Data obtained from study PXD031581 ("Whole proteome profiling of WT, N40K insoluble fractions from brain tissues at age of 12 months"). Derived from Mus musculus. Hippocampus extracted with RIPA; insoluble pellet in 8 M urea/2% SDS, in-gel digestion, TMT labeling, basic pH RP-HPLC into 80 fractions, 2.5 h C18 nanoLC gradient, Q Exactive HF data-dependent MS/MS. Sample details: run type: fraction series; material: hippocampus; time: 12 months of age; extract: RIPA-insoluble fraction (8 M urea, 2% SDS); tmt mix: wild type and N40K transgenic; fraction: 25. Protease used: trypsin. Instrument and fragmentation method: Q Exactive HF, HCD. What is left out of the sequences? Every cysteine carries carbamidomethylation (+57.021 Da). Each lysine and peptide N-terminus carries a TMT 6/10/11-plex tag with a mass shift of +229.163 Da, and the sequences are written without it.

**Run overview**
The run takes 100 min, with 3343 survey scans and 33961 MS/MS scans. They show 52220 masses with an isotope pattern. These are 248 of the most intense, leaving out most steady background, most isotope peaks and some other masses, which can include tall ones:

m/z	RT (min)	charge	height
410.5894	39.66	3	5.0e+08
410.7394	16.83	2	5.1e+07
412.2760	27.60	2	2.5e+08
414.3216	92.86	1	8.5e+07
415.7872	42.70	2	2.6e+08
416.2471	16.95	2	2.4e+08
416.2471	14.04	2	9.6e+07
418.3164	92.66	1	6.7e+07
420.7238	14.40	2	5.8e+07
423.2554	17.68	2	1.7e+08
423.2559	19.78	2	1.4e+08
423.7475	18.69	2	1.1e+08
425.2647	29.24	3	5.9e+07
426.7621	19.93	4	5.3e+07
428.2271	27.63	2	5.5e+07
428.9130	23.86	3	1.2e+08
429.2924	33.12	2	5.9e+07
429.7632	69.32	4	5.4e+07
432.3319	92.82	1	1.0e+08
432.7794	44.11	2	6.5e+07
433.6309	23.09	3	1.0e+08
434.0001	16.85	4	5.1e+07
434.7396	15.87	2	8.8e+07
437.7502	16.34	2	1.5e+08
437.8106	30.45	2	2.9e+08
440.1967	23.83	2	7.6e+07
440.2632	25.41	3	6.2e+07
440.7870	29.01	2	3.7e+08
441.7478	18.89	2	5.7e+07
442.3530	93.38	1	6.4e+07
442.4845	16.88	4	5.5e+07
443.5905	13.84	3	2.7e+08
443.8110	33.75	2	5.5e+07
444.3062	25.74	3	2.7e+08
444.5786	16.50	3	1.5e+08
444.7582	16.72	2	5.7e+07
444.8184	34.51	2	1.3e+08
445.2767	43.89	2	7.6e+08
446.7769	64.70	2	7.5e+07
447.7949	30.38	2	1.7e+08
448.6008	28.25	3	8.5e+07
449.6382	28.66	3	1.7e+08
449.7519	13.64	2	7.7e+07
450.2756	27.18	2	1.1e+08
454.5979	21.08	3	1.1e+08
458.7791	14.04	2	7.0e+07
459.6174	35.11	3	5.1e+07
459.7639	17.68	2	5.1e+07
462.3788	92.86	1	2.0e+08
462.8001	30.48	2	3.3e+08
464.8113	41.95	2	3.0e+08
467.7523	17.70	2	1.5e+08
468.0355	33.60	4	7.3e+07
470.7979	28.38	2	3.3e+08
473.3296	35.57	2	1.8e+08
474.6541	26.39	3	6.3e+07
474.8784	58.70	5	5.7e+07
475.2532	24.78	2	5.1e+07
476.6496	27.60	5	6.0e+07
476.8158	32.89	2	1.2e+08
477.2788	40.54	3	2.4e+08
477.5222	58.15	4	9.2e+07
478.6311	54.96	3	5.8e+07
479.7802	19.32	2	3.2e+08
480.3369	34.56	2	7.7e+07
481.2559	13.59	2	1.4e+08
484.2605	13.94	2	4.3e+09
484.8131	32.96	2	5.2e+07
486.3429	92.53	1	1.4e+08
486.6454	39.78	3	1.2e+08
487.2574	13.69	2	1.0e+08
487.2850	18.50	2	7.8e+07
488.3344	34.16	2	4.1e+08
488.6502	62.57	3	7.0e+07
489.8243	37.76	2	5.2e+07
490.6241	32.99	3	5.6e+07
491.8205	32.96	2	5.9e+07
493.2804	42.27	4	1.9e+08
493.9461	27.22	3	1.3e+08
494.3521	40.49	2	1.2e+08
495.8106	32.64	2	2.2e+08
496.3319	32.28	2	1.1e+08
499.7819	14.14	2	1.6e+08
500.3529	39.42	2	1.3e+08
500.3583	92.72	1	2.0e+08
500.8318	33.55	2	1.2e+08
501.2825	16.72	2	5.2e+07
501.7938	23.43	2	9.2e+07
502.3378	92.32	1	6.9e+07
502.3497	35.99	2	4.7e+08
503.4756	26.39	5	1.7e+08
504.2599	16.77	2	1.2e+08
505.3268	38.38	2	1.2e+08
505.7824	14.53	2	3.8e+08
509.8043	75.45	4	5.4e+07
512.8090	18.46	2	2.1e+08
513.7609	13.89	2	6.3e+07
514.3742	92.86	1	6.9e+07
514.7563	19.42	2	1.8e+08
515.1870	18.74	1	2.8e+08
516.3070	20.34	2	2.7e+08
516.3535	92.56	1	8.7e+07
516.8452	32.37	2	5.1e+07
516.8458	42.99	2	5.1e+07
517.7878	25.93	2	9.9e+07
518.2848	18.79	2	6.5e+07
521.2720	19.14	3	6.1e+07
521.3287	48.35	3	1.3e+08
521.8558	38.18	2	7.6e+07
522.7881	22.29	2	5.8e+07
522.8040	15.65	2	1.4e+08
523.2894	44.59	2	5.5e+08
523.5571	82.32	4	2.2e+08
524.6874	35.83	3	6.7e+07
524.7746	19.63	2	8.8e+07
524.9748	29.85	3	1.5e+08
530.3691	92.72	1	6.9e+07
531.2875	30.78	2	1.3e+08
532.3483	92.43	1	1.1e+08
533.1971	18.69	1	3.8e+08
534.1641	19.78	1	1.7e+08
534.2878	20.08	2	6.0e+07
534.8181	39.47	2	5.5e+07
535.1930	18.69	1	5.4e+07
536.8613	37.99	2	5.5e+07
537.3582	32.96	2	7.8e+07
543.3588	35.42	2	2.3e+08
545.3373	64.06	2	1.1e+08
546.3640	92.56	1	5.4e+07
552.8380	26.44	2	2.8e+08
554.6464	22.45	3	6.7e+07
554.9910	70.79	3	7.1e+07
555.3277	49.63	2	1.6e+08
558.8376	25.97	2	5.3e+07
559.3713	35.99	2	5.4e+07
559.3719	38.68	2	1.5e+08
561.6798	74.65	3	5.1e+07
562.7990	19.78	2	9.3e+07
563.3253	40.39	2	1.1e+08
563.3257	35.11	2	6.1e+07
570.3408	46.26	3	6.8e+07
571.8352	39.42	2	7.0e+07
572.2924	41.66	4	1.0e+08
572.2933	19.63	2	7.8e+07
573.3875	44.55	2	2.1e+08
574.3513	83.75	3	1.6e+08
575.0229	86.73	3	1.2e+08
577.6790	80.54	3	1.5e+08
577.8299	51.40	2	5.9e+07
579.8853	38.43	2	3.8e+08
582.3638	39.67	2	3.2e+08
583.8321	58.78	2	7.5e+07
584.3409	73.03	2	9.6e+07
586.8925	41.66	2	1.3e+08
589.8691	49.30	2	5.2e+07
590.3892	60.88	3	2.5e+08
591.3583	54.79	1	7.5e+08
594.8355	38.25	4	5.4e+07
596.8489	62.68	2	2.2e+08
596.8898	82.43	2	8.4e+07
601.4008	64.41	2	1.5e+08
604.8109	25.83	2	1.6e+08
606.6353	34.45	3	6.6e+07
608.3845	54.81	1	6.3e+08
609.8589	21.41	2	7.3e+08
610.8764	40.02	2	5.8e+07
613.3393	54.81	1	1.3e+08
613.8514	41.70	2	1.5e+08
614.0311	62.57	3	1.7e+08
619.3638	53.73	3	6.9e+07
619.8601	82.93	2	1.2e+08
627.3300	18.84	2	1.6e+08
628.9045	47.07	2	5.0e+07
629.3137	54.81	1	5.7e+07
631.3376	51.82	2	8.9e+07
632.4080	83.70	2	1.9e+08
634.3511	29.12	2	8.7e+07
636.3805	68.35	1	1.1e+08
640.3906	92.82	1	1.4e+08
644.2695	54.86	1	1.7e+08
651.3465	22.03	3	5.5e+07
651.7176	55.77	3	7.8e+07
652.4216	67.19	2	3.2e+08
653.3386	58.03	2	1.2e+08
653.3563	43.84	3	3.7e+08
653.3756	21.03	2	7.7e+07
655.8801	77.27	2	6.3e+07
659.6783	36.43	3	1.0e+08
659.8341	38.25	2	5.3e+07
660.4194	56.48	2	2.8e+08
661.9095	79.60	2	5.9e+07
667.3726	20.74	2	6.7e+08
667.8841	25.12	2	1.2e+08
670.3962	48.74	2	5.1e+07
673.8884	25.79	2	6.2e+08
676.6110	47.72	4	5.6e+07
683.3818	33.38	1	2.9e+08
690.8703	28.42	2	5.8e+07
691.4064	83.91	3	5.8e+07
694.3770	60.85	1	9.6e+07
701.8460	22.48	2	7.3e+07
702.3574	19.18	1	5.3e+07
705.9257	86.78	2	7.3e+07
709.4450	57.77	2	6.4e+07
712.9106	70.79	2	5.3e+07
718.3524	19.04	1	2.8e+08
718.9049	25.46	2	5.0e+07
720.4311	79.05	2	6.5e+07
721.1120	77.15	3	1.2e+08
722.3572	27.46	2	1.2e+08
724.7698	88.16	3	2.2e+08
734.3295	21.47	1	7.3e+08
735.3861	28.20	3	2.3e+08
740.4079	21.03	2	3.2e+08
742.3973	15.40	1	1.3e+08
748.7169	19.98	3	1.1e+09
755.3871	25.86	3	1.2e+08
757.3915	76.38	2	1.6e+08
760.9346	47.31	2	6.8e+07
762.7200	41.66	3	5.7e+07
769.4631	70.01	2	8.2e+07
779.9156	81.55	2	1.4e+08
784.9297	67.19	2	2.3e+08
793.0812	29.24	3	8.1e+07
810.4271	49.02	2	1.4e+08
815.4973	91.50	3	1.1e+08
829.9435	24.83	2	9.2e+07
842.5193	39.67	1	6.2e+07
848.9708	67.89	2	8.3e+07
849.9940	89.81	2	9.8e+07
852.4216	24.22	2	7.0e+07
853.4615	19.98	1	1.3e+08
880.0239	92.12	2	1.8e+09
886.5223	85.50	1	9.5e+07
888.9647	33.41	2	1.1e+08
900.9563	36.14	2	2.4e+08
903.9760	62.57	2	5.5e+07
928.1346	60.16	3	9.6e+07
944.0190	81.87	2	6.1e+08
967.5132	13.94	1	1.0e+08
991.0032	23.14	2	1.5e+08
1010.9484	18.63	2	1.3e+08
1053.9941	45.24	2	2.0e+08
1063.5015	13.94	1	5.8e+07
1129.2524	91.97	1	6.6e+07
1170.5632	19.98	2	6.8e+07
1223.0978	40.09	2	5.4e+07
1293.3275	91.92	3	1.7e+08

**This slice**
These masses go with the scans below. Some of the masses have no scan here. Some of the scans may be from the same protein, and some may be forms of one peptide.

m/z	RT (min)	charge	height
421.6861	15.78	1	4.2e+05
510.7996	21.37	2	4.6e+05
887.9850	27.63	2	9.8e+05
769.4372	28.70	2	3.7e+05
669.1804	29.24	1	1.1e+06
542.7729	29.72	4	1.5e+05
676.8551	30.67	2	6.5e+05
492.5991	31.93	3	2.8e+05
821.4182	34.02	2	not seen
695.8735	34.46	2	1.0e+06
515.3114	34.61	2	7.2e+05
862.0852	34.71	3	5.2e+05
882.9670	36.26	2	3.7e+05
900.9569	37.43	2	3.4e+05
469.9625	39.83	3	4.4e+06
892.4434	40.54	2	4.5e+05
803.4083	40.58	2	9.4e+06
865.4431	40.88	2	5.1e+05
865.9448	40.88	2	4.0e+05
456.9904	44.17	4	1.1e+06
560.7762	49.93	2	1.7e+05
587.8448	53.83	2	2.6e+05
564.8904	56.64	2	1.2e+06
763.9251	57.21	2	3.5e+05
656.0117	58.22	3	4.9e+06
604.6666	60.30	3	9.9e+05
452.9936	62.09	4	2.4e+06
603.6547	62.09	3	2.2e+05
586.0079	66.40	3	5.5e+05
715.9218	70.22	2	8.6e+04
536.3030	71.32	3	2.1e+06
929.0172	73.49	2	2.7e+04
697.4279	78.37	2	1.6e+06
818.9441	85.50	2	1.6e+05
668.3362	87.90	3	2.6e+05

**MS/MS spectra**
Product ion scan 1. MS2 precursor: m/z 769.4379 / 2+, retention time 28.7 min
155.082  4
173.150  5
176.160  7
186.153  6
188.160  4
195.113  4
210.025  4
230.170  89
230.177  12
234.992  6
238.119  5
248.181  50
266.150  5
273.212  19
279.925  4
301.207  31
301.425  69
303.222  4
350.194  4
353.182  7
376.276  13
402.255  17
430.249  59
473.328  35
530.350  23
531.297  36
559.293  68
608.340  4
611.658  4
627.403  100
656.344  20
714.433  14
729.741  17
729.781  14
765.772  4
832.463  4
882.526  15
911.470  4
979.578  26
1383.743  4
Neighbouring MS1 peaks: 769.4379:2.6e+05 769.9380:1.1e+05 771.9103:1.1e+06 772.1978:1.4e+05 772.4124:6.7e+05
Top candidate: AEEPPASPGPK (0.99)
Peak annotations: y1 (376.276), y2 (473.328), y3 (530.350), y4 (627.403), y5 (714.433), y7 (882.526), y8 (979.578), b1 (301.207), b2 (430.249), b3 (559.293), b4 (656.344), b7 (911.470), a1 (273.212), a2 (402.255), a3 (531.297), internal PG (155.082), internal PP (195.113), internal PPA (266.150), internal PPAS (353.182), cleaved tag (230.170)

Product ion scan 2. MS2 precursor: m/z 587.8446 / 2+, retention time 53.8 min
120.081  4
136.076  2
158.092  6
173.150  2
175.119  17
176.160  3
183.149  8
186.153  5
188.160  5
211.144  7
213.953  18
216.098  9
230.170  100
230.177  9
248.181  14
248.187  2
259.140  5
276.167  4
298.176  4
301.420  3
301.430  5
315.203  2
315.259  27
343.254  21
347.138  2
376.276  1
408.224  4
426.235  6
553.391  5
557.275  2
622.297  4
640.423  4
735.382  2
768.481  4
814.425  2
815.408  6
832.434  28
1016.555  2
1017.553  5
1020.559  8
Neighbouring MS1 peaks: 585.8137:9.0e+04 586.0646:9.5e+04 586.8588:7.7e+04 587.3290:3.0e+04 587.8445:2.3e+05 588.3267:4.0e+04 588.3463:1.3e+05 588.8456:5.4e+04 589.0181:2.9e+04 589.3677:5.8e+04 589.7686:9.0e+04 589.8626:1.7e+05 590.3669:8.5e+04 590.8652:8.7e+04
Top candidate: IPLSQMTR (0.99)
Peak annotations: y1 (175.119), y2 (276.167), y5 (622.297), y6 (735.382), y7 (832.434), b1 (343.254), b3 (553.391), b4 (640.423), b5 (768.481), y1-NH3 (158.092), y2-NH3 (259.140), y7-H2O (814.425), y7-NH3 (815.408), a1 (315.259), internal PLS (298.176), internal SQM (347.138), internal PLSQ (426.235), internal PLSQM (557.275), cleaved tag (230.170)

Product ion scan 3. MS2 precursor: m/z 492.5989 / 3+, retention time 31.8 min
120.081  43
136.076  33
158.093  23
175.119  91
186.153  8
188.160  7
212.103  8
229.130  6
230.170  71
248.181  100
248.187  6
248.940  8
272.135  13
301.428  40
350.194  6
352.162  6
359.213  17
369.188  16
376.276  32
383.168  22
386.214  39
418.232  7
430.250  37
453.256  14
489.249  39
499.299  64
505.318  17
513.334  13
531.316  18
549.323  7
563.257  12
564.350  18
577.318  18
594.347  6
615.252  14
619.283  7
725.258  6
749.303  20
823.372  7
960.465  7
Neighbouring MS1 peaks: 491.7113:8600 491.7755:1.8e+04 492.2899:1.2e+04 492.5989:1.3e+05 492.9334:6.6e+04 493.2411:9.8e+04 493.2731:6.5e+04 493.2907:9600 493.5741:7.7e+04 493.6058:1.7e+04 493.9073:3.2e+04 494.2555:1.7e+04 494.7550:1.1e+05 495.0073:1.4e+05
Top candidate: EAFREDLPNR (0.99)
Peak annotations: y1 (175.119), y3 (386.214), y4 (499.299), b1 (359.213), b2 (430.250), b3 (577.318), b6²⁺ (489.249), y1-NH3 (158.093), y2-NH3 (272.135), y3-NH3 (369.188), b6-NH3 (960.465), a3 (549.323), internal PN (212.103), imm F (120.081), cleaved tag (230.170)

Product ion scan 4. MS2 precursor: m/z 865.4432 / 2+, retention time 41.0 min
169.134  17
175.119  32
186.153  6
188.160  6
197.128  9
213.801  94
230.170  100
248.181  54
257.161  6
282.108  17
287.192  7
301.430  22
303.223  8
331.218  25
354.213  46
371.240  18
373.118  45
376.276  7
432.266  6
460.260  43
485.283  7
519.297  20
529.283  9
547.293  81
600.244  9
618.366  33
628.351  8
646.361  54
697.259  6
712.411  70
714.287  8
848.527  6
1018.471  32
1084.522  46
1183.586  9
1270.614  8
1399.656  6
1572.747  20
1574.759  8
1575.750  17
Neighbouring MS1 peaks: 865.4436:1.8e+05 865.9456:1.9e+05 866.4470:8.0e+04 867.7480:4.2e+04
Top candidate: TESVPCDINNPVR (0.99)
Peak annotations: y1 (175.119), y3 (371.240), y4 (485.283), y6 (712.411), y9 (1084.522), y10 (1183.586), y11 (1270.614), y12 (1399.656), b1 (331.218), b2 (460.260), b3 (547.293), b4 (646.361), b7 (1018.471), y2-NH3 (257.161), y3-NH3 (354.213), b3-H2O (529.283), b4-H2O (628.351), a1 (303.223), a2 (432.266), a3 (519.297), a4 (618.366), internal VP-CO (169.134), internal VP (197.128), internal PCD (373.118), internal PCDIN (600.244), internal PCDINN (714.287), cleaved tag (230.170)

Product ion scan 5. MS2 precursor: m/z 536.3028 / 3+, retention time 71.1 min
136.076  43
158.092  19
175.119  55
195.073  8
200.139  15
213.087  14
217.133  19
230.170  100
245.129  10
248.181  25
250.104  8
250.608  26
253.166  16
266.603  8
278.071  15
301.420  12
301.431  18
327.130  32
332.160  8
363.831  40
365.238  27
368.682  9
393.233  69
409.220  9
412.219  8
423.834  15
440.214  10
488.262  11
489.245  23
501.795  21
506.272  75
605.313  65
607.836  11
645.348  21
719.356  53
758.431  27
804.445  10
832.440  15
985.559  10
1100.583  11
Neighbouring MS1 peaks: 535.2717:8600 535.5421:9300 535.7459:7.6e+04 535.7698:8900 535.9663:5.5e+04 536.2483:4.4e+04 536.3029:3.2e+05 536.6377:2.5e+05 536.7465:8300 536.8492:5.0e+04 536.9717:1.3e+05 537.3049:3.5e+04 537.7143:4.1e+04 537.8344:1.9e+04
Top candidate: YPDNLLRPFSR (0.99)
Peak annotations: y1 (175.119), y3 (409.220), y4 (506.272), y8²⁺ (501.795), y10²⁺ (607.836), b1 (393.233), b3 (605.313), b4 (719.356), b5 (832.440), y1-NH3 (158.092), y4-H2O (488.262), y4-NH3 (489.245), y5-NH3 (645.348), y6-NH3 (758.431), y8-NH3 (985.559), y9-NH3 (1100.583), a1 (365.238), a5 (804.445), internal PD (213.087), internal PF-CO (217.133), internal PF (245.129), internal PDN (327.130), internal PFS (332.160), internal PDNL (440.214), imm Y (136.076), cleaved tag (230.170)

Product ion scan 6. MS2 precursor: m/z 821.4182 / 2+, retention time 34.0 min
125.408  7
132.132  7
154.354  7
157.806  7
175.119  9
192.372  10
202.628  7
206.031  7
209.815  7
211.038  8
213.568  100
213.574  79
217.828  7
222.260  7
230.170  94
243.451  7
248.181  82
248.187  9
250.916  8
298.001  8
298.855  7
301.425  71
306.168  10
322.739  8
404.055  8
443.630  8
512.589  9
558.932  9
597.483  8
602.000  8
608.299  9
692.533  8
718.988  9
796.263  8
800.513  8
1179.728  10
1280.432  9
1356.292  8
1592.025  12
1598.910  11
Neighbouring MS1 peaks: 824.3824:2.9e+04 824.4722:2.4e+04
Top candidate: unassigned

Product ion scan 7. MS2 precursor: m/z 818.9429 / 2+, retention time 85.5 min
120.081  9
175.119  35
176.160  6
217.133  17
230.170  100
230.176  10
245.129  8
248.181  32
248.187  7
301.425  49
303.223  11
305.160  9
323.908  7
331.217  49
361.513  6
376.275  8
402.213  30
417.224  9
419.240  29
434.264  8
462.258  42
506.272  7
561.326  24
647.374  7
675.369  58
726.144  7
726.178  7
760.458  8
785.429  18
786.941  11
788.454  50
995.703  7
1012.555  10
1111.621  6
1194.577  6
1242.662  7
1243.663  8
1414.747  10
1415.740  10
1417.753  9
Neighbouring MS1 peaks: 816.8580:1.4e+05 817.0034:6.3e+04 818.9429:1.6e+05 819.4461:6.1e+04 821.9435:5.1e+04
Top candidate: TMVNLPVM(+15.99)SPFR (0.99)
Peak annotations: y1 (175.119), y3 (419.240), y4 (506.272), b1 (331.217), b2 (462.258), b3 (561.326), b4 (675.369), b5 (788.454), y2-NH3 (305.160), y3-NH3 (402.213), y7-CH4SO (785.429), y9-CH4SO (1012.555), y10-CH4SO (1111.621), y11-CH4SO (1242.662), a1 (303.223), a2 (434.264), a4 (647.374), a5 (760.458), parent-CH4SO²⁺ (786.941), internal PF-CO (217.133), internal PF (245.129), imm F (120.081), cleaved tag (230.170), y11-CH4SO+i (1243.663)

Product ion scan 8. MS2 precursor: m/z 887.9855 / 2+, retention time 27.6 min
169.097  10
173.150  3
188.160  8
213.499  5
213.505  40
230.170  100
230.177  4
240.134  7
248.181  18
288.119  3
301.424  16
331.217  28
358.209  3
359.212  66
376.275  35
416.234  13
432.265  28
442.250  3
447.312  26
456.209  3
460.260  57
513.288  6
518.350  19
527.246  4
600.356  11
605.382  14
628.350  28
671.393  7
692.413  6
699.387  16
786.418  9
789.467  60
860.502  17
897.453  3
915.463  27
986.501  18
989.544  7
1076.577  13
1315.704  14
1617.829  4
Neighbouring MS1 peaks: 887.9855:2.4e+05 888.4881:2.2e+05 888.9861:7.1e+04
Top candidate: ETPAASEAPSSAAK (0.99)
Peak annotations: y1 (376.275), y2 (447.312), y3 (518.350), y4 (605.382), y5 (692.413), y6 (789.467), y7 (860.502), y8 (989.544), y9 (1076.577), y12 (1315.704), b1 (359.212), b2 (460.260), b4 (628.350), b5 (699.387), b6 (786.418), b7 (915.463), b8 (986.501), b2-H2O (442.250), b7-H2O (897.453), a1 (331.217), a2 (432.265), a4 (600.356), a5 (671.393), internal PA (169.097), internal PAA (240.134), internal ASE (288.119), internal PAASE (456.209), internal PAASEA (527.246), cleaved tag (230.170)

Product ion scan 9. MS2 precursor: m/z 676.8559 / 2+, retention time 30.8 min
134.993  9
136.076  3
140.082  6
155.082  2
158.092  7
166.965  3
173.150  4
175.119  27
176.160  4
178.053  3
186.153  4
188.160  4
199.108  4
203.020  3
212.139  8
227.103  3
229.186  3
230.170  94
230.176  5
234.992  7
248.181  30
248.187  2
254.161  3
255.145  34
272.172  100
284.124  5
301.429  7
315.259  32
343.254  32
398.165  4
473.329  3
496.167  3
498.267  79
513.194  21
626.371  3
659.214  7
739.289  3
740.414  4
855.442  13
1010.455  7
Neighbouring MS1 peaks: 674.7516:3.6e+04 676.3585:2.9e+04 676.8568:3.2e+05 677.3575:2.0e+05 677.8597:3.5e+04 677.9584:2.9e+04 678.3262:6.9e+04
Top candidate: LPGENDPEPR (0.99)
Peak annotations: y1 (175.119), y2 (272.172), y4 (498.267), y9 (1010.455), b1 (343.254), b4 (626.371), b5 (740.414), b6 (855.442), y1-NH3 (158.092), y2-H2O (254.161), y2-NH3 (255.145), a1 (315.259), internal PG (155.082), internal PE-CO (199.108), internal PE (227.103), internal PGE (284.124), internal PGEN (398.165), internal PGEND (513.194), cleaved tag (230.170)

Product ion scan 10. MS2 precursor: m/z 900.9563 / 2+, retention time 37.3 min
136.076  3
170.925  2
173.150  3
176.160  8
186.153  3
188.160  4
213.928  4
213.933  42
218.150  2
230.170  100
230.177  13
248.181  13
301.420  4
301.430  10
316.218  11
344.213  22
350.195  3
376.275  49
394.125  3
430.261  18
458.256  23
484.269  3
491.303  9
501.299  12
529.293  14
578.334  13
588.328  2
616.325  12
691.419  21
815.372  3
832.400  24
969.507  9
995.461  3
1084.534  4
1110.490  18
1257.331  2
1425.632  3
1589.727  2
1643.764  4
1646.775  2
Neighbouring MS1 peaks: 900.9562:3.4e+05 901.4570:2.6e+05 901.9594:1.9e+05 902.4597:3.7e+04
Top candidate: NNASTDYDLSDK (0.99)
Peak annotations: y1 (376.275), y2 (491.303), y3 (578.334), y4 (691.419), y6 (969.507), y7 (1084.534), b1 (344.213), b2 (458.256), b3 (529.293), b4 (616.325), b6 (832.400), b7 (995.461), b8 (1110.490), b11 (1425.632), b6-NH3 (815.372), a1 (316.218), a2 (430.261), a3 (501.299), a4 (588.328), internal DYD (394.125), imm Y (136.076), cleaved tag (230.170)

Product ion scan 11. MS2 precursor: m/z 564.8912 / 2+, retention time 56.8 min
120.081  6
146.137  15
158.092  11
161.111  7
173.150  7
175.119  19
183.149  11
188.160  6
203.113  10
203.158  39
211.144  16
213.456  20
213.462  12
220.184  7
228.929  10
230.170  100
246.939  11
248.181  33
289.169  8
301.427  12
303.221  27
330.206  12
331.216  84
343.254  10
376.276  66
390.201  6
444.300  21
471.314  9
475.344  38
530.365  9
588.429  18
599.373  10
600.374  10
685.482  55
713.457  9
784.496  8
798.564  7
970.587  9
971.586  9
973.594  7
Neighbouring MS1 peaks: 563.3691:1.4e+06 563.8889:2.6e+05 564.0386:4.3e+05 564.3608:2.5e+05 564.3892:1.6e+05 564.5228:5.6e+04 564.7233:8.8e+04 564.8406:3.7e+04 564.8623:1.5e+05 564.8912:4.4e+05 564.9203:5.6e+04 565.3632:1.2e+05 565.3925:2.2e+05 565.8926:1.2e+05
Top candidate: not identified

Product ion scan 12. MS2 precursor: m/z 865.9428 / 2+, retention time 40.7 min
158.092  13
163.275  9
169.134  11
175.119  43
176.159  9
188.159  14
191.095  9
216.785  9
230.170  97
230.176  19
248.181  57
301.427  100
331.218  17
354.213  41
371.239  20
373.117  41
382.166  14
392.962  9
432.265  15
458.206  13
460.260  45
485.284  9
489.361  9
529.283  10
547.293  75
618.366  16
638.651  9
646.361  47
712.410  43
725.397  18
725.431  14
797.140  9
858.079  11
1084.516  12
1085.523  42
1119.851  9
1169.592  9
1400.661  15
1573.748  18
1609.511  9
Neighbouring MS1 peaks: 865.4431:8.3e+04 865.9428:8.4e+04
Top candidate: TESVPCDINNPVR selected as M+1 (0.99)
Peak annotations: y1 (175.119), y3 (371.239), y4 (485.284), y6 (712.410), y9 (1084.516), b1 (331.218), b2 (460.260), b3 (547.293), b4 (646.361), y1-NH3 (158.092), y3-NH3 (354.213), b3-H2O (529.283), b5-H2O (725.397), a2 (432.265), a4 (618.366), internal PCD (373.117), cleaved tag (230.170), y9+i (1085.523)

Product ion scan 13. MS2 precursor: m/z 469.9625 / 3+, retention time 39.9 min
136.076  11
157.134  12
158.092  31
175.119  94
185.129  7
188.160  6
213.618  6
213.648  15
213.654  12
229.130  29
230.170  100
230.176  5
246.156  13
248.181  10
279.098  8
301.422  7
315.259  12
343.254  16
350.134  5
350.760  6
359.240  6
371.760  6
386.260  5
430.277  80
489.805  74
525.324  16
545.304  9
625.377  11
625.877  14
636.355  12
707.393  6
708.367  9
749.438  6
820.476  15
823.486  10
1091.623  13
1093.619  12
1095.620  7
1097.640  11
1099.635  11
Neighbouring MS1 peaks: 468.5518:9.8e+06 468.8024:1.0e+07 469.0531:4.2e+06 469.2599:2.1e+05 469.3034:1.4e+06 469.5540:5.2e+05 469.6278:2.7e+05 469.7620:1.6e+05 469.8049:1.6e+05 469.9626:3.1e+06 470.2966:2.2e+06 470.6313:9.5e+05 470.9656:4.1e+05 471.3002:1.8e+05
Top candidate: IKYDAIAR (0.99)
Peak annotations: y1 (175.119), y2 (246.156), y3 (359.240), y4 (430.277), y5 (545.304), y6 (708.367), b1 (343.254), b2²⁺ (350.760), b4²⁺ (489.805), b5²⁺ (525.324), y1-NH3 (158.092), y2-NH3 (229.130), a1 (315.259), internal AI-CO (157.134), internal AI (185.129), internal YD (279.098), internal YDA (350.134), internal KYD (636.355), internal KYDA (707.393), imm Y (136.076), cleaved tag (230.170)

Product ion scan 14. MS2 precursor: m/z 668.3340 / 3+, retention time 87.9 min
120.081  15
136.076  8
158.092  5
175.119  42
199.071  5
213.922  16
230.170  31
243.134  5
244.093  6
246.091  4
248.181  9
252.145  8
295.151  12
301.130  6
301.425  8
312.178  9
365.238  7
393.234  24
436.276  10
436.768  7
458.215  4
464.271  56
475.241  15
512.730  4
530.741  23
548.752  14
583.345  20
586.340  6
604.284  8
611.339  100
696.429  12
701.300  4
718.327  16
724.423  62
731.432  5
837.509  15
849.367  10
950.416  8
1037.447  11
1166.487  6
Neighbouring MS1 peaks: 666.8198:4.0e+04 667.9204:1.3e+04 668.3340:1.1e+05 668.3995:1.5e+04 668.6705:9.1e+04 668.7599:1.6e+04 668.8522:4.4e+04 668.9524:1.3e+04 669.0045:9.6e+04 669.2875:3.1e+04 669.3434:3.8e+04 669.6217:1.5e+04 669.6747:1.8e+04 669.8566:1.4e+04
Top candidate: YAFLLESTMNEYHR (0.99)
Peak annotations: y1 (175.119), y2 (312.178), y3 (475.241), y4 (604.284), y5 (718.327), y6 (849.367), y7 (950.416), y8 (1037.447), y9 (1166.487), b1 (393.234), b2 (464.271), b3 (611.339), b4 (724.423), b5 (837.509), y1-NH3 (158.092), y2-NH3 (295.151), y3-NH3 (458.215), y5-NH3 (701.300), a1 (365.238), a2 (436.276), a3 (583.345), a4 (696.429), internal LE (243.134), internal NE (244.093), internal MN (246.091), internal YH (301.130), imm F (120.081), imm Y (136.076), cleaved tag (230.170)

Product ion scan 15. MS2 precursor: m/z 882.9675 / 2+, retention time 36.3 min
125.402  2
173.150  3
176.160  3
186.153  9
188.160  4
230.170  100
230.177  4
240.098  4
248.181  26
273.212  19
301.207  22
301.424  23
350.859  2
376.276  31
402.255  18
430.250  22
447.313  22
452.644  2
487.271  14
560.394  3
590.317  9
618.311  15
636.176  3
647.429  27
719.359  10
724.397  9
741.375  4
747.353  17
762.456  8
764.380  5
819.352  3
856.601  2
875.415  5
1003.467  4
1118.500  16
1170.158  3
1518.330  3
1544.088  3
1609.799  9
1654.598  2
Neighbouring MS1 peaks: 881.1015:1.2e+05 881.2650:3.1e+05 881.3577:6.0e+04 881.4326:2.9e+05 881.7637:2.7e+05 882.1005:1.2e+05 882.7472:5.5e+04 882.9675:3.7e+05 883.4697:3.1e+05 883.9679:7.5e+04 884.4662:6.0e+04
Top candidate: AEGMEQQDSLAK (0.99)
Peak annotations: y1 (376.276), y2 (447.313), y3 (560.394), y4 (647.429), y5 (762.456), b1 (301.207), b2 (430.250), b3 (487.271), b4 (618.311), b5 (747.353), b6 (875.415), b7 (1003.467), b8 (1118.500), a1 (273.212), a2 (402.255), a4 (590.317), a5 (719.359), cleaved tag (230.170)

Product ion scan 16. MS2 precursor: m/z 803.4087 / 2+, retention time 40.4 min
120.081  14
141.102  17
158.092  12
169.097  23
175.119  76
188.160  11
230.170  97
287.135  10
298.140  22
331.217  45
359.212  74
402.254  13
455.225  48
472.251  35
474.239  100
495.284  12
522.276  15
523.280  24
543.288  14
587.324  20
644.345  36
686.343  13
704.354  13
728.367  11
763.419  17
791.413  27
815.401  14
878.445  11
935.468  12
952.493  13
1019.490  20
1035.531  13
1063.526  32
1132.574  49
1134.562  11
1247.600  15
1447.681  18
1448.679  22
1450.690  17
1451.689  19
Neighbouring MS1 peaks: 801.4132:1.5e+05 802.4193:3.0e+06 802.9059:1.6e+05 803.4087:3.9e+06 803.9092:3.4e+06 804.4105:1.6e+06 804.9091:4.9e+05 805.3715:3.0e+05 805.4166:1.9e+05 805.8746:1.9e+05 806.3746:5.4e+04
Top candidate: EDLGFSGQAPAER (0.99)
Peak annotations: y1 (175.119), y4 (472.251), y5 (543.288), y7 (728.367), y8 (815.401), y10 (1019.490), y11 (1132.574), y12 (1247.600), b1 (359.212), b2 (474.239), b3 (587.324), b4 (644.345), b5 (791.413), b6 (878.445), b7 (935.468), b8 (1063.526), b9 (1134.562), y1-NH3 (158.092), y2-NH3 (287.135), y4-NH3 (455.225), a1 (331.217), a5 (763.419), a8 (1035.531), internal AP-CO (141.102), internal AP (169.097), internal PAE (298.140), imm F (120.081), cleaved tag (230.170)

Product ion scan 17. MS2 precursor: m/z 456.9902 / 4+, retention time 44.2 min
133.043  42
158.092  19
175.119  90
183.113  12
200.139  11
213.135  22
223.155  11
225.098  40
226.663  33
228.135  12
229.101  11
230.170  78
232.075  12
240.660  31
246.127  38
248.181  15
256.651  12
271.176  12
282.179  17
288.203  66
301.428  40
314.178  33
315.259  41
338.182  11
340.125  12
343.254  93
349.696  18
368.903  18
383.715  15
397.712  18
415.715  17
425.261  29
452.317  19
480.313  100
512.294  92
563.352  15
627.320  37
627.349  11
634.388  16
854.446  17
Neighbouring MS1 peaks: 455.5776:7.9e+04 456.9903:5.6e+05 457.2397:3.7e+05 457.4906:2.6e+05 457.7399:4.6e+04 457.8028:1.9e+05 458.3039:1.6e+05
Top candidate: LHM(+15.99)ACLNLDSHLR (0.99)
Peak annotations: y1 (175.119), y2 (288.203), y3 (425.261), y3²⁺ (213.135), y4 (512.294), y4²⁺ (256.651), y5 (627.320), y7 (854.446), b1 (343.254), b2 (480.313), b2²⁺ (240.660), b3 (627.349), b3²⁺ (314.178), b4²⁺ (349.696), y1-NH3 (158.092), y2-NH3 (271.176), b3-CH4SO (563.352), b4-CH4SO (634.388), a1 (315.259), a2 (452.317), internal LN-CO (200.139), internal SH (225.098), internal LN (228.135), internal AC (232.075), internal SHL (338.182), internal DSH (340.125), imm C(cam) (133.043), cleaved tag (230.170)

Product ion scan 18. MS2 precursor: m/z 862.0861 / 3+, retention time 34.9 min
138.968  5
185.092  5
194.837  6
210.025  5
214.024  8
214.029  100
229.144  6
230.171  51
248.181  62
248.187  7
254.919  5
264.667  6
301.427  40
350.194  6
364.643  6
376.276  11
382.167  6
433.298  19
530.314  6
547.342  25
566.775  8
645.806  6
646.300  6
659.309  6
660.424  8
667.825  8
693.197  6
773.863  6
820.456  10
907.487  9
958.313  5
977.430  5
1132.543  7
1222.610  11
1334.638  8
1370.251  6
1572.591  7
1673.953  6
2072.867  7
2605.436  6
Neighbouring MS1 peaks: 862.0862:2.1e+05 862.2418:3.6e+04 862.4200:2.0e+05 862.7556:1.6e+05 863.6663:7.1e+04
Top candidate: ETGRENTDTEPSMSCINGK (0.99)
Peak annotations: y1 (376.276), y2 (433.298), y3 (547.342), y4 (660.424), y5 (820.456), y6 (907.487), y9 (1222.610), b8 (1132.543), b8²⁺ (566.775), b12²⁺ (773.863), y3-NH3 (530.314), y10-NH3 (1334.638), y10-NH3²⁺ (667.825), cleaved tag (230.171)

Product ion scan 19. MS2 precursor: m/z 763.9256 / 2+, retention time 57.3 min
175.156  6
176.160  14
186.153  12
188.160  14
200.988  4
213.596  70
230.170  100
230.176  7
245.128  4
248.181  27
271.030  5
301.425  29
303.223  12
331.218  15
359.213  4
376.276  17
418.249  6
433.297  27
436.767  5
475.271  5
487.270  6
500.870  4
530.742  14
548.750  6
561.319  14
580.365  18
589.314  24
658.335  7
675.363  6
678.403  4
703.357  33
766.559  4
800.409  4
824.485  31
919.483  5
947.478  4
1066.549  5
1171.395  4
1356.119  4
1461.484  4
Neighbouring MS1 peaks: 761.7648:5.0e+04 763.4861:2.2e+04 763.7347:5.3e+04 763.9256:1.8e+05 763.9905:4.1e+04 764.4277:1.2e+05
Top candidate: TSGNNPFFGK (0.99)
Peak annotations: y1 (376.276), y2 (433.297), y3 (580.365), y5 (824.485), b1 (331.218), b2 (418.249), b3 (475.271), b4 (589.314), b5 (703.357), b6 (800.409), b7 (947.478), a1 (303.223), a4 (561.319), a5 (675.363), a7 (919.483), cleaved tag (230.170)

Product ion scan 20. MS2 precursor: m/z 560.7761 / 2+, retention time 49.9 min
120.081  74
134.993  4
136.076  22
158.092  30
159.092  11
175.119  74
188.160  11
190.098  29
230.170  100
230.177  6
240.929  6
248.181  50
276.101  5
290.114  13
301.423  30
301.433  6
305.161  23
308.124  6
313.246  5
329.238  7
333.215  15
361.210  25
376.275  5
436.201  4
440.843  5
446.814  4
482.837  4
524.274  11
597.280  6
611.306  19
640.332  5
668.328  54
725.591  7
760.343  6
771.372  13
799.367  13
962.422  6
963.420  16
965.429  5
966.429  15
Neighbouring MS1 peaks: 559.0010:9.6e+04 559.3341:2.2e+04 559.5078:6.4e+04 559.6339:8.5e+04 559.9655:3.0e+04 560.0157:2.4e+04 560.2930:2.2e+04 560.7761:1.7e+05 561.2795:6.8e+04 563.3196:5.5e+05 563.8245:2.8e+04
Top candidate: MYSGMFR (0.99)
Peak annotations: y1 (175.119), y5 (597.280), y6 (760.343), b1 (361.210), b2 (524.274), b3 (611.306), b4 (668.328), b5 (799.367), y1-NH3 (158.092), y2-NH3 (305.161), y3-NH3 (436.201), a1 (333.215), a4 (640.332), a5 (771.372), internal SGM (276.101), internal YSG-H2O (290.114), internal YSG (308.124), imm F (120.081), imm Y (136.076), cleaved tag (230.170)

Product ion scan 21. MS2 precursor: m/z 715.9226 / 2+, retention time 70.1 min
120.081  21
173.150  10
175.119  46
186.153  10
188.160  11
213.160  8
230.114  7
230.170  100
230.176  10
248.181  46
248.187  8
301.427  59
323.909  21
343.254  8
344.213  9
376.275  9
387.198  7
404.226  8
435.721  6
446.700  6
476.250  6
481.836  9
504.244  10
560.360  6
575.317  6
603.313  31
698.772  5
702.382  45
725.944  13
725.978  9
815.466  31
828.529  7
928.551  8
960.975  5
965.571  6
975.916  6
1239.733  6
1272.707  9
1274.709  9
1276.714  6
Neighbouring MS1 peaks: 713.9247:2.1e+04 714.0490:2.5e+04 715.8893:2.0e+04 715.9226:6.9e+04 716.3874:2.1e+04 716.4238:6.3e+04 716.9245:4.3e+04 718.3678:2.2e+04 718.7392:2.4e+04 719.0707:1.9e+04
Top candidate: NCVVLLVTQR (0.99)
Peak annotations: y1 (175.119), y3 (404.226), y7 (828.529), b1 (344.213), b2 (504.244), b3 (603.313), b4 (702.382), b5 (815.466), b6 (928.551), y3-NH3 (387.198), a2 (476.250), a3 (575.317), cleaved tag (230.170)

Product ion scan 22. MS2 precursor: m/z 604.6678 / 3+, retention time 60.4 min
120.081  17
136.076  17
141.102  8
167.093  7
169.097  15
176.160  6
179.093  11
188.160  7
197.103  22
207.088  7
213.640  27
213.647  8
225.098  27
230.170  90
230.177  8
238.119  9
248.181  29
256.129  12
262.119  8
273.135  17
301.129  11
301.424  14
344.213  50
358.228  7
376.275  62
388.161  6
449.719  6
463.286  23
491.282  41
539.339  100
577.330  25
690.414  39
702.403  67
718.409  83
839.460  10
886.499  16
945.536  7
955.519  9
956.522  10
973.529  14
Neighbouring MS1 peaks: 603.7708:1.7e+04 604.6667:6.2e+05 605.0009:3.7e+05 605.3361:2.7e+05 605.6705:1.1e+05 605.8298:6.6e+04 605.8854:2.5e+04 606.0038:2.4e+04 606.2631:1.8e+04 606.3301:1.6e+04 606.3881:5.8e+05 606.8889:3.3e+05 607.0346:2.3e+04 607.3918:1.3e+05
Top candidate: NFNLPASHYYK (0.99)
Peak annotations: y1 (376.275), y2 (539.339), y3 (702.403), y4 (839.460), b1 (344.213), b2 (491.282), b4 (718.409), b6 (886.499), b7 (973.529), b7-H2O (955.519), a2 (463.286), a3 (577.330), a4 (690.414), a7 (945.536), internal PA-CO (141.102), internal PA (169.097), internal SH-CO (197.103), internal SH-H2O (207.088), internal SH (225.098), internal PAS-H2O (238.119), internal PAS (256.129), internal FN (262.119), internal HY-CO (273.135), internal HY (301.129), internal SHY (388.161), imm F (120.081), imm Y (136.076), cleaved tag (230.170), b7-H2O+i (956.522)

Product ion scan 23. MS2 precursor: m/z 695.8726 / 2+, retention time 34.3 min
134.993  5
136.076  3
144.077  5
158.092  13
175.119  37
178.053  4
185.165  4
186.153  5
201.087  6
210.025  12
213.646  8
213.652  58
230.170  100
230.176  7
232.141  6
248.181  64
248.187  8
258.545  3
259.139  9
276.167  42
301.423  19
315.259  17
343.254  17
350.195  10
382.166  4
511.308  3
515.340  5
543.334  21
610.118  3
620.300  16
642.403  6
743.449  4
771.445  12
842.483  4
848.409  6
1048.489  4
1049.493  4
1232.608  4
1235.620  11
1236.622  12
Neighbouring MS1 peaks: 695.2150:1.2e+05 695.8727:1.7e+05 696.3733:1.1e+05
Top candidate: LAEVEASGETR (0.99)
Peak annotations: y1 (175.119), y2 (276.167), y6 (620.300), y8 (848.409), y10 (1048.489), b1 (343.254), b3 (543.334), b4 (642.403), b5 (771.445), b6 (842.483), y1-NH3 (158.092), y2-NH3 (259.139), a1 (315.259), a3 (515.340), a5 (743.449), cleaved tag (230.170), y10+i (1049.493)

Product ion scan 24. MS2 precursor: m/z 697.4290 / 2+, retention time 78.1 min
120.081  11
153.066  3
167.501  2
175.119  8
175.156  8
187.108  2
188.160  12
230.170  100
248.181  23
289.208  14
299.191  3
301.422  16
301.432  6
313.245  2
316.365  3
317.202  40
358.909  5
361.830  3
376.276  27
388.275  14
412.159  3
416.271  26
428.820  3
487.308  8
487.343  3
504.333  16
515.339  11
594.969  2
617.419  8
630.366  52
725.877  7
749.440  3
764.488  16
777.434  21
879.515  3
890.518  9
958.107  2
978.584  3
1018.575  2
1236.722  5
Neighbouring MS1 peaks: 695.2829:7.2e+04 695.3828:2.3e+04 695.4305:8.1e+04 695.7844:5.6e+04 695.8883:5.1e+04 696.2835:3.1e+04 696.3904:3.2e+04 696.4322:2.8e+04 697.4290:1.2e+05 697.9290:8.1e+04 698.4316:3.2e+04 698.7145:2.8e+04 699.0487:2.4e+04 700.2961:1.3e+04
Top candidate: SVVDFIQK (0.99)
Peak annotations: y1 (376.276), y2 (504.333), y3 (617.419), y4 (764.488), y5 (879.515), y6 (978.584), b1 (317.202), b2 (416.271), b3 (515.339), b4 (630.366), b5 (777.434), b6 (890.518), b7 (1018.575), y2-NH3 (487.308), a1 (289.208), a2 (388.275), a3 (487.343), a5 (749.440), imm F (120.081), cleaved tag (230.170)

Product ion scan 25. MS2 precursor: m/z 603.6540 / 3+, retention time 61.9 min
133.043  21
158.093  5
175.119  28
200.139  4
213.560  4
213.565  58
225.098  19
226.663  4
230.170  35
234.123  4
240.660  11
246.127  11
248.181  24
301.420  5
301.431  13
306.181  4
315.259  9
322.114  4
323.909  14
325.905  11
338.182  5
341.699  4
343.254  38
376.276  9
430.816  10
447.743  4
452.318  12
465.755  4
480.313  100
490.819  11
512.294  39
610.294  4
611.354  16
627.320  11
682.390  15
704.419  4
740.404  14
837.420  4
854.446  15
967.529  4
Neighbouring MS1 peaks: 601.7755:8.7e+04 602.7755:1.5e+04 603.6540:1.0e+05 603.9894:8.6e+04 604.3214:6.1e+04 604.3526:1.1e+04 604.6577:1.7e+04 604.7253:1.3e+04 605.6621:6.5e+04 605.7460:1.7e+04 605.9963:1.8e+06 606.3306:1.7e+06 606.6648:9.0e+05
Relative to scan 17, the neutral mass is about 15.99 Da lighter. Recurring here: scan 17's b1, b2, b2²⁺, y1, y4, y5 and y7. Shifted by that mass, divided by the ion's charge: that scan's b3 to 611.354, b3²⁺ to 306.181, b4²⁺ to 341.699.
Top candidate: LHMACLNLDSHLR (0.99)
Peak annotations: y1 (175.119), y4 (512.294), y5 (627.320), y6 (740.404), y7 (854.446), y8 (967.529), b1 (343.254), b2 (480.313), b2²⁺ (240.660), b3 (611.354), b3²⁺ (306.181), b4 (682.390), b4²⁺ (341.699), y1-NH3 (158.093), y5-NH3 (610.294), y7-NH3 (837.420), a1 (315.259), a2 (452.318), internal SH (225.098), internal SHL (338.182), imm C(cam) (133.043), cleaved tag (230.170)

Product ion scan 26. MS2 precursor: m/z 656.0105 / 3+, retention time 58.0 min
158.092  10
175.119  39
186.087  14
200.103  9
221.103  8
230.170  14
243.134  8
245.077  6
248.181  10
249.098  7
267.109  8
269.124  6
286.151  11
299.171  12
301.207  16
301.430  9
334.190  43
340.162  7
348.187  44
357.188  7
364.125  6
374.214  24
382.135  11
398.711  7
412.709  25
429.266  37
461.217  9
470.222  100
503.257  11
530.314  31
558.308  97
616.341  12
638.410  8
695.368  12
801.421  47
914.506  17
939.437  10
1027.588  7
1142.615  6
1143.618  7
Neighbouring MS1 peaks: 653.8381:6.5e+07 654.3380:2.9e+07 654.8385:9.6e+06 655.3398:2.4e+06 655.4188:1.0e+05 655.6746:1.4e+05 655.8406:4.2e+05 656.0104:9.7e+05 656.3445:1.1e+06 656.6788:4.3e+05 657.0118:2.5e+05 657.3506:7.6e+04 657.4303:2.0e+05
Top candidate: AQEHEDLLGQLEAQR (0.99)
Peak annotations: y1 (175.119), y3 (374.214), y4 (503.257), y5 (616.341), y7 (801.421), y8 (914.506), y9 (1027.588), y10 (1142.615), b1 (301.207), b2 (429.266), b3 (558.308), b4 (695.368), b4²⁺ (348.187), b5²⁺ (412.709), b6 (939.437), b6²⁺ (470.222), y1-NH3 (158.092), y2-NH3 (286.151), y3-NH3 (357.188), b6-H2O²⁺ (461.217), a3 (530.314), internal GQ (186.087), internal AQ (200.103), internal LE (243.134), internal ED (245.077), internal EH-H2O (249.098), internal EH (267.109), internal LGQ (299.171), internal HED-H2O (364.125), internal HED (382.135), cleaved tag (230.170), y10+i (1143.618)

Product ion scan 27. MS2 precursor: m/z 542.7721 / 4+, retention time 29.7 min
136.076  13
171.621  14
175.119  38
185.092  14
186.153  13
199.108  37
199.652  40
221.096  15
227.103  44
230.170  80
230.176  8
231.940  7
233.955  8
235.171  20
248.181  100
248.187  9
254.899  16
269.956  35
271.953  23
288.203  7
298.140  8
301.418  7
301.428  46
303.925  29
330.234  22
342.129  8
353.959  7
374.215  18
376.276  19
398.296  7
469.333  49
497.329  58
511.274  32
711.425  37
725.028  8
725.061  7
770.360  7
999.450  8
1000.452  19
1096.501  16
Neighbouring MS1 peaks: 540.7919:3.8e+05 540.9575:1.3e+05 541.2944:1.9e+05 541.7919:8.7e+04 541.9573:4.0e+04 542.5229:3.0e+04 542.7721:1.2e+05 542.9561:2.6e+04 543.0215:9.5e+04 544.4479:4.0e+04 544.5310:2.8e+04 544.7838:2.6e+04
Top candidate: M(+15.99)LAVDPEAPTEEEHAQR (0.90)
Peak annotations: y1 (175.119), y3 (374.215), y4 (511.274), y8 (999.450), y9 (1096.501), b3-CH4SO (497.329), b5-CH4SO (711.425), cleaved tag (230.170)

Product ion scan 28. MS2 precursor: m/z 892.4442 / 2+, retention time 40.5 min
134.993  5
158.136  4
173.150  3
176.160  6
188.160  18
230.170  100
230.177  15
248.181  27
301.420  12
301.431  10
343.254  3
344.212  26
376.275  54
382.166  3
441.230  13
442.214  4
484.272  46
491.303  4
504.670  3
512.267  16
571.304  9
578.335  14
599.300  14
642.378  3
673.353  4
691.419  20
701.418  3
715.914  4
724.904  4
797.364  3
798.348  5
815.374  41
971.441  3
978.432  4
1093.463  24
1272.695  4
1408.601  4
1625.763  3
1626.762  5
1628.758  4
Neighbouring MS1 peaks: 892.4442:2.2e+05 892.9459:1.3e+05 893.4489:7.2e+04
Against scan 10, this peptide measures about 17.02 Da lighter. Recurring here: scan 10's b1, y1, y2, y3 and y4. Moved by the same mass: that scan's b2 to 441.230, b3 to 512.267, b4 to 599.300, b6 to 815.374, b7 to 978.432.
Top candidate: NN(-17.03)ASTDYDLSDK (0.75); alternatively none of these (0.25)
Peak annotations: y1 (376.275), y2 (491.303), y3 (578.335), y4 (691.419), b1 (344.212), b2 (441.230), b3 (512.267), b4 (599.300), b6 (815.374), b7 (978.432), b8 (1093.463), b11 (1408.601), b6-H2O (797.364), b6-NH3 (798.348), a3 (484.272), a4 (571.304), cleaved tag (230.170)

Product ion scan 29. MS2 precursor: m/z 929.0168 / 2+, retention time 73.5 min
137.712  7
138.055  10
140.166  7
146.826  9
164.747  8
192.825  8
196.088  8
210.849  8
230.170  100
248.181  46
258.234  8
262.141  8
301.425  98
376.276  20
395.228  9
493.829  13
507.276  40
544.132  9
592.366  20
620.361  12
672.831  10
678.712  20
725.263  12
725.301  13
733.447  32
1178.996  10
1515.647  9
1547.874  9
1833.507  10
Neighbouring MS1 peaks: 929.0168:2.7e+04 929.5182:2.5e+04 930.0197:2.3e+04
Top candidate: YNILGTNTIM(+15.99)DK (0.70); alternatively none of these (0.30)
Peak annotations: y1 (376.276), b2 (507.276), b3 (620.361), b4 (733.447), a3 (592.366), cleaved tag (230.170)

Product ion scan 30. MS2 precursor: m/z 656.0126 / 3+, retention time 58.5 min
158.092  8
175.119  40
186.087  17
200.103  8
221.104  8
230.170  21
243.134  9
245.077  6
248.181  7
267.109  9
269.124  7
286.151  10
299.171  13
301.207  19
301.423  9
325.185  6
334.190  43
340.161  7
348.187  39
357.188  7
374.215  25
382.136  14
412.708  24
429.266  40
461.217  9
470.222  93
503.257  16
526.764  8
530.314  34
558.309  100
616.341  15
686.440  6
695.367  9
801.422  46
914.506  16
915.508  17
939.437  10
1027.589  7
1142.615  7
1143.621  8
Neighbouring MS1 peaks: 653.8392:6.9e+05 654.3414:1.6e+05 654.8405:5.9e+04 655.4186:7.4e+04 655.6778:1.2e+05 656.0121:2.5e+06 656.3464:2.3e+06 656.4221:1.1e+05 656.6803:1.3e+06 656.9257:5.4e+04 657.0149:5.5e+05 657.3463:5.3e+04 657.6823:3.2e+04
Same precursor as scan 26. Shared peaks include that scan's y1, y3, y4, y5, y7, y8, y9 and y10.
Top candidate: AQEHEDLLGQLEAQR (0.99)
Peak annotations: y1 (175.119), y3 (374.215), y4 (503.257), y5 (616.341), y7 (801.422), y8 (914.506), y9 (1027.589), y10 (1142.615), b1 (301.207), b2 (429.266), b3 (558.309), b4 (695.367), b4²⁺ (348.187), b5²⁺ (412.708), b6 (939.437), b6²⁺ (470.222), b7²⁺ (526.764), y1-NH3 (158.092), y2-NH3 (286.151), y3-NH3 (357.188), b6-H2O²⁺ (461.217), a3 (530.314), internal GQ (186.087), internal AQ (200.103), internal LE (243.134), internal ED (245.077), internal EH (267.109), internal LGQ (299.171), internal HED (382.136), cleaved tag (230.170), y8+i (915.508), y10+i (1143.621)

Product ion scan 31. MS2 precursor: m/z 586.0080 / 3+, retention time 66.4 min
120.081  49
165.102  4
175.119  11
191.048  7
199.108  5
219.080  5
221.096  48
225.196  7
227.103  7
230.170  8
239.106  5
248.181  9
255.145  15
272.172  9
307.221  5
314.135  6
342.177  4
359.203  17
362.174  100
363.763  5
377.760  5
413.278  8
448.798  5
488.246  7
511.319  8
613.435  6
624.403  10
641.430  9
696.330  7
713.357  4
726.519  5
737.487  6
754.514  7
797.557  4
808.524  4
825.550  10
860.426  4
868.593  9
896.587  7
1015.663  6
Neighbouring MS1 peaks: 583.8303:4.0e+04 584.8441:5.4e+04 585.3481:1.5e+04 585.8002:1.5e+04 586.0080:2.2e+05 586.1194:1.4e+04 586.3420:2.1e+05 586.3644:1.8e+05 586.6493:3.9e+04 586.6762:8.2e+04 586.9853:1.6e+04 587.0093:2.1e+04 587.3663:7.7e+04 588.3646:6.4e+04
Top candidate: RAALLAAFQPESPR (0.99)
Peak annotations: y1 (175.119), y2 (272.172), y3 (359.203), y4 (488.246), y6 (713.357), y7 (860.426), b4 (641.430), b5 (754.514), b5²⁺ (377.760), b6 (825.550), b6²⁺ (413.278), b7 (896.587), b7²⁺ (448.798), y2-NH3 (255.145), y3-NH3 (342.177), y6-NH3 (696.330), b3-NH3 (511.319), b4-NH3 (624.403), b5-NH3 (737.487), b6-NH3 (808.524), a4 (613.435), a5 (726.519), a6 (797.557), a7 (868.593), internal PE-CO (199.108), internal PE (227.103), internal PES (314.135), imm F (120.081), cleaved tag (230.170)

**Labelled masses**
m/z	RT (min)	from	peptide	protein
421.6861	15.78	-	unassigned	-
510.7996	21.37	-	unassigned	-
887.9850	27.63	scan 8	ETPAASEAPSSAAK	Basp1
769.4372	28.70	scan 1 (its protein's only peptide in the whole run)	AEEPPASPGPK	Dcaf5 (rests on one peptide)
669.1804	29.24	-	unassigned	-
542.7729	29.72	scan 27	M(+15.99)LAVDPEAPTEEEHAQR	Itpka
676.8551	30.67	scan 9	LPGENDPEPR	Ptprn2
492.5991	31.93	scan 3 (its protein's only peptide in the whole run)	EAFREDLPNR	Parp2 (rests on one peptide)
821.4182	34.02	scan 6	unassigned	-
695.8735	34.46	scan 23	LAEVEASGETR	Crocc2
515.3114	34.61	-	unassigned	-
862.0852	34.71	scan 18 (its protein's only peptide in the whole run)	ETGRENTDTEPSMSCINGK	Btbd8 (rests on one peptide)
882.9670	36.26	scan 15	AEGMEQQDSLAK	Crocc2
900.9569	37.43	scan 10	NNASTDYDLSDK	Rpl3
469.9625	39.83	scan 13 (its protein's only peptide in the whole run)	IKYDAIAR	Snw1 (rests on one peptide)
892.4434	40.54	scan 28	NN(-17.03)ASTDYDLSDK (uncertain)	Rpl3, if the peptide is right
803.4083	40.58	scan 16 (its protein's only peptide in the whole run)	EDLGFSGQAPAER	Gpr37 (rests on one peptide)
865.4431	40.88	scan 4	TESVPCDINNPVR	Ksr2
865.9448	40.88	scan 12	TESVPCDINNPVR selected as M+1	Ksr2
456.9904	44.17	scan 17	LHM(+15.99)ACLNLDSHLR	Crocc2
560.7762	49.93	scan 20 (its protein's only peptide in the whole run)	MYSGMFR	Als2 (rests on one peptide)
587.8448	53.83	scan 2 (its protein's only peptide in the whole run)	IPLSQMTR	Selenom (rests on one peptide)
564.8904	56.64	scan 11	unassigned	-
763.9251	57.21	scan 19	TSGNNPFFGK	Dop1b
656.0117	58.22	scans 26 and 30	AQEHEDLLGQLEAQR	Crocc2
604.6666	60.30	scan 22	NFNLPASHYYK	Ksr2
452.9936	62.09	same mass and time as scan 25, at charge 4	LHMACLNLDSHLR	Crocc2
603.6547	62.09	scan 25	LHMACLNLDSHLR	Crocc2
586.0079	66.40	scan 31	RAALLAAFQPESPR	Dop1b
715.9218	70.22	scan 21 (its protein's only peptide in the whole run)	NCVVLLVTQR	Exosc2 (rests on one peptide)
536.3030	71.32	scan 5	YPDNLLRPFSR	Ptprn2
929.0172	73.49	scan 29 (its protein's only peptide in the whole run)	YNILGTNTIM(+15.99)DK (uncertain)	Hnrnpu, if the peptide is right (rests on one peptide)
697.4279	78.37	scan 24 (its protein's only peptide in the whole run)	SVVDFIQK	Cpa4 (rests on one peptide)
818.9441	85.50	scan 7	TMVNLPVM(+15.99)SPFR	Itpka
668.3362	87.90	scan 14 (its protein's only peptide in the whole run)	YAFLLESTMNEYHR	Grik5 (rests on one peptide)

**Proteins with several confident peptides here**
- Scans 4, 12 and 22: 2 peptides of Kinase suppressor of Ras 2 (Ksr2, Q3UVC0). These scans cover residues 473-485 and 559-569 of its 951 residues.
- Scans 5 and 9: 2 peptides of Receptor-type tyrosine-protein phosphatase N2 (Ptprn2, P80560). These scans cover residues 209-219 and 250-259 of its 1001 residues.
- Scans 7 and 27: 2 peptides of Inositol-trisphosphate 3-kinase A (Itpka, Q8R071). These scans cover residues 170-181 and 290-306 of its 459 residues.
- Scans 15, 17, 23, 25, 26 and 30: 4 peptides of Ciliary rootlet coiled-coil protein 2 (Crocc2, F6XLV1). These scans cover residues 260-272, 479-493, 634-645 and 1242-1252 of its 1638 residues.
- Scans 19 and 31: 2 peptides of Protein DOP1B (Dop1b, Q3UHQ6). These scans cover residues 838-847 and 1156-1169 of its 2295 residues.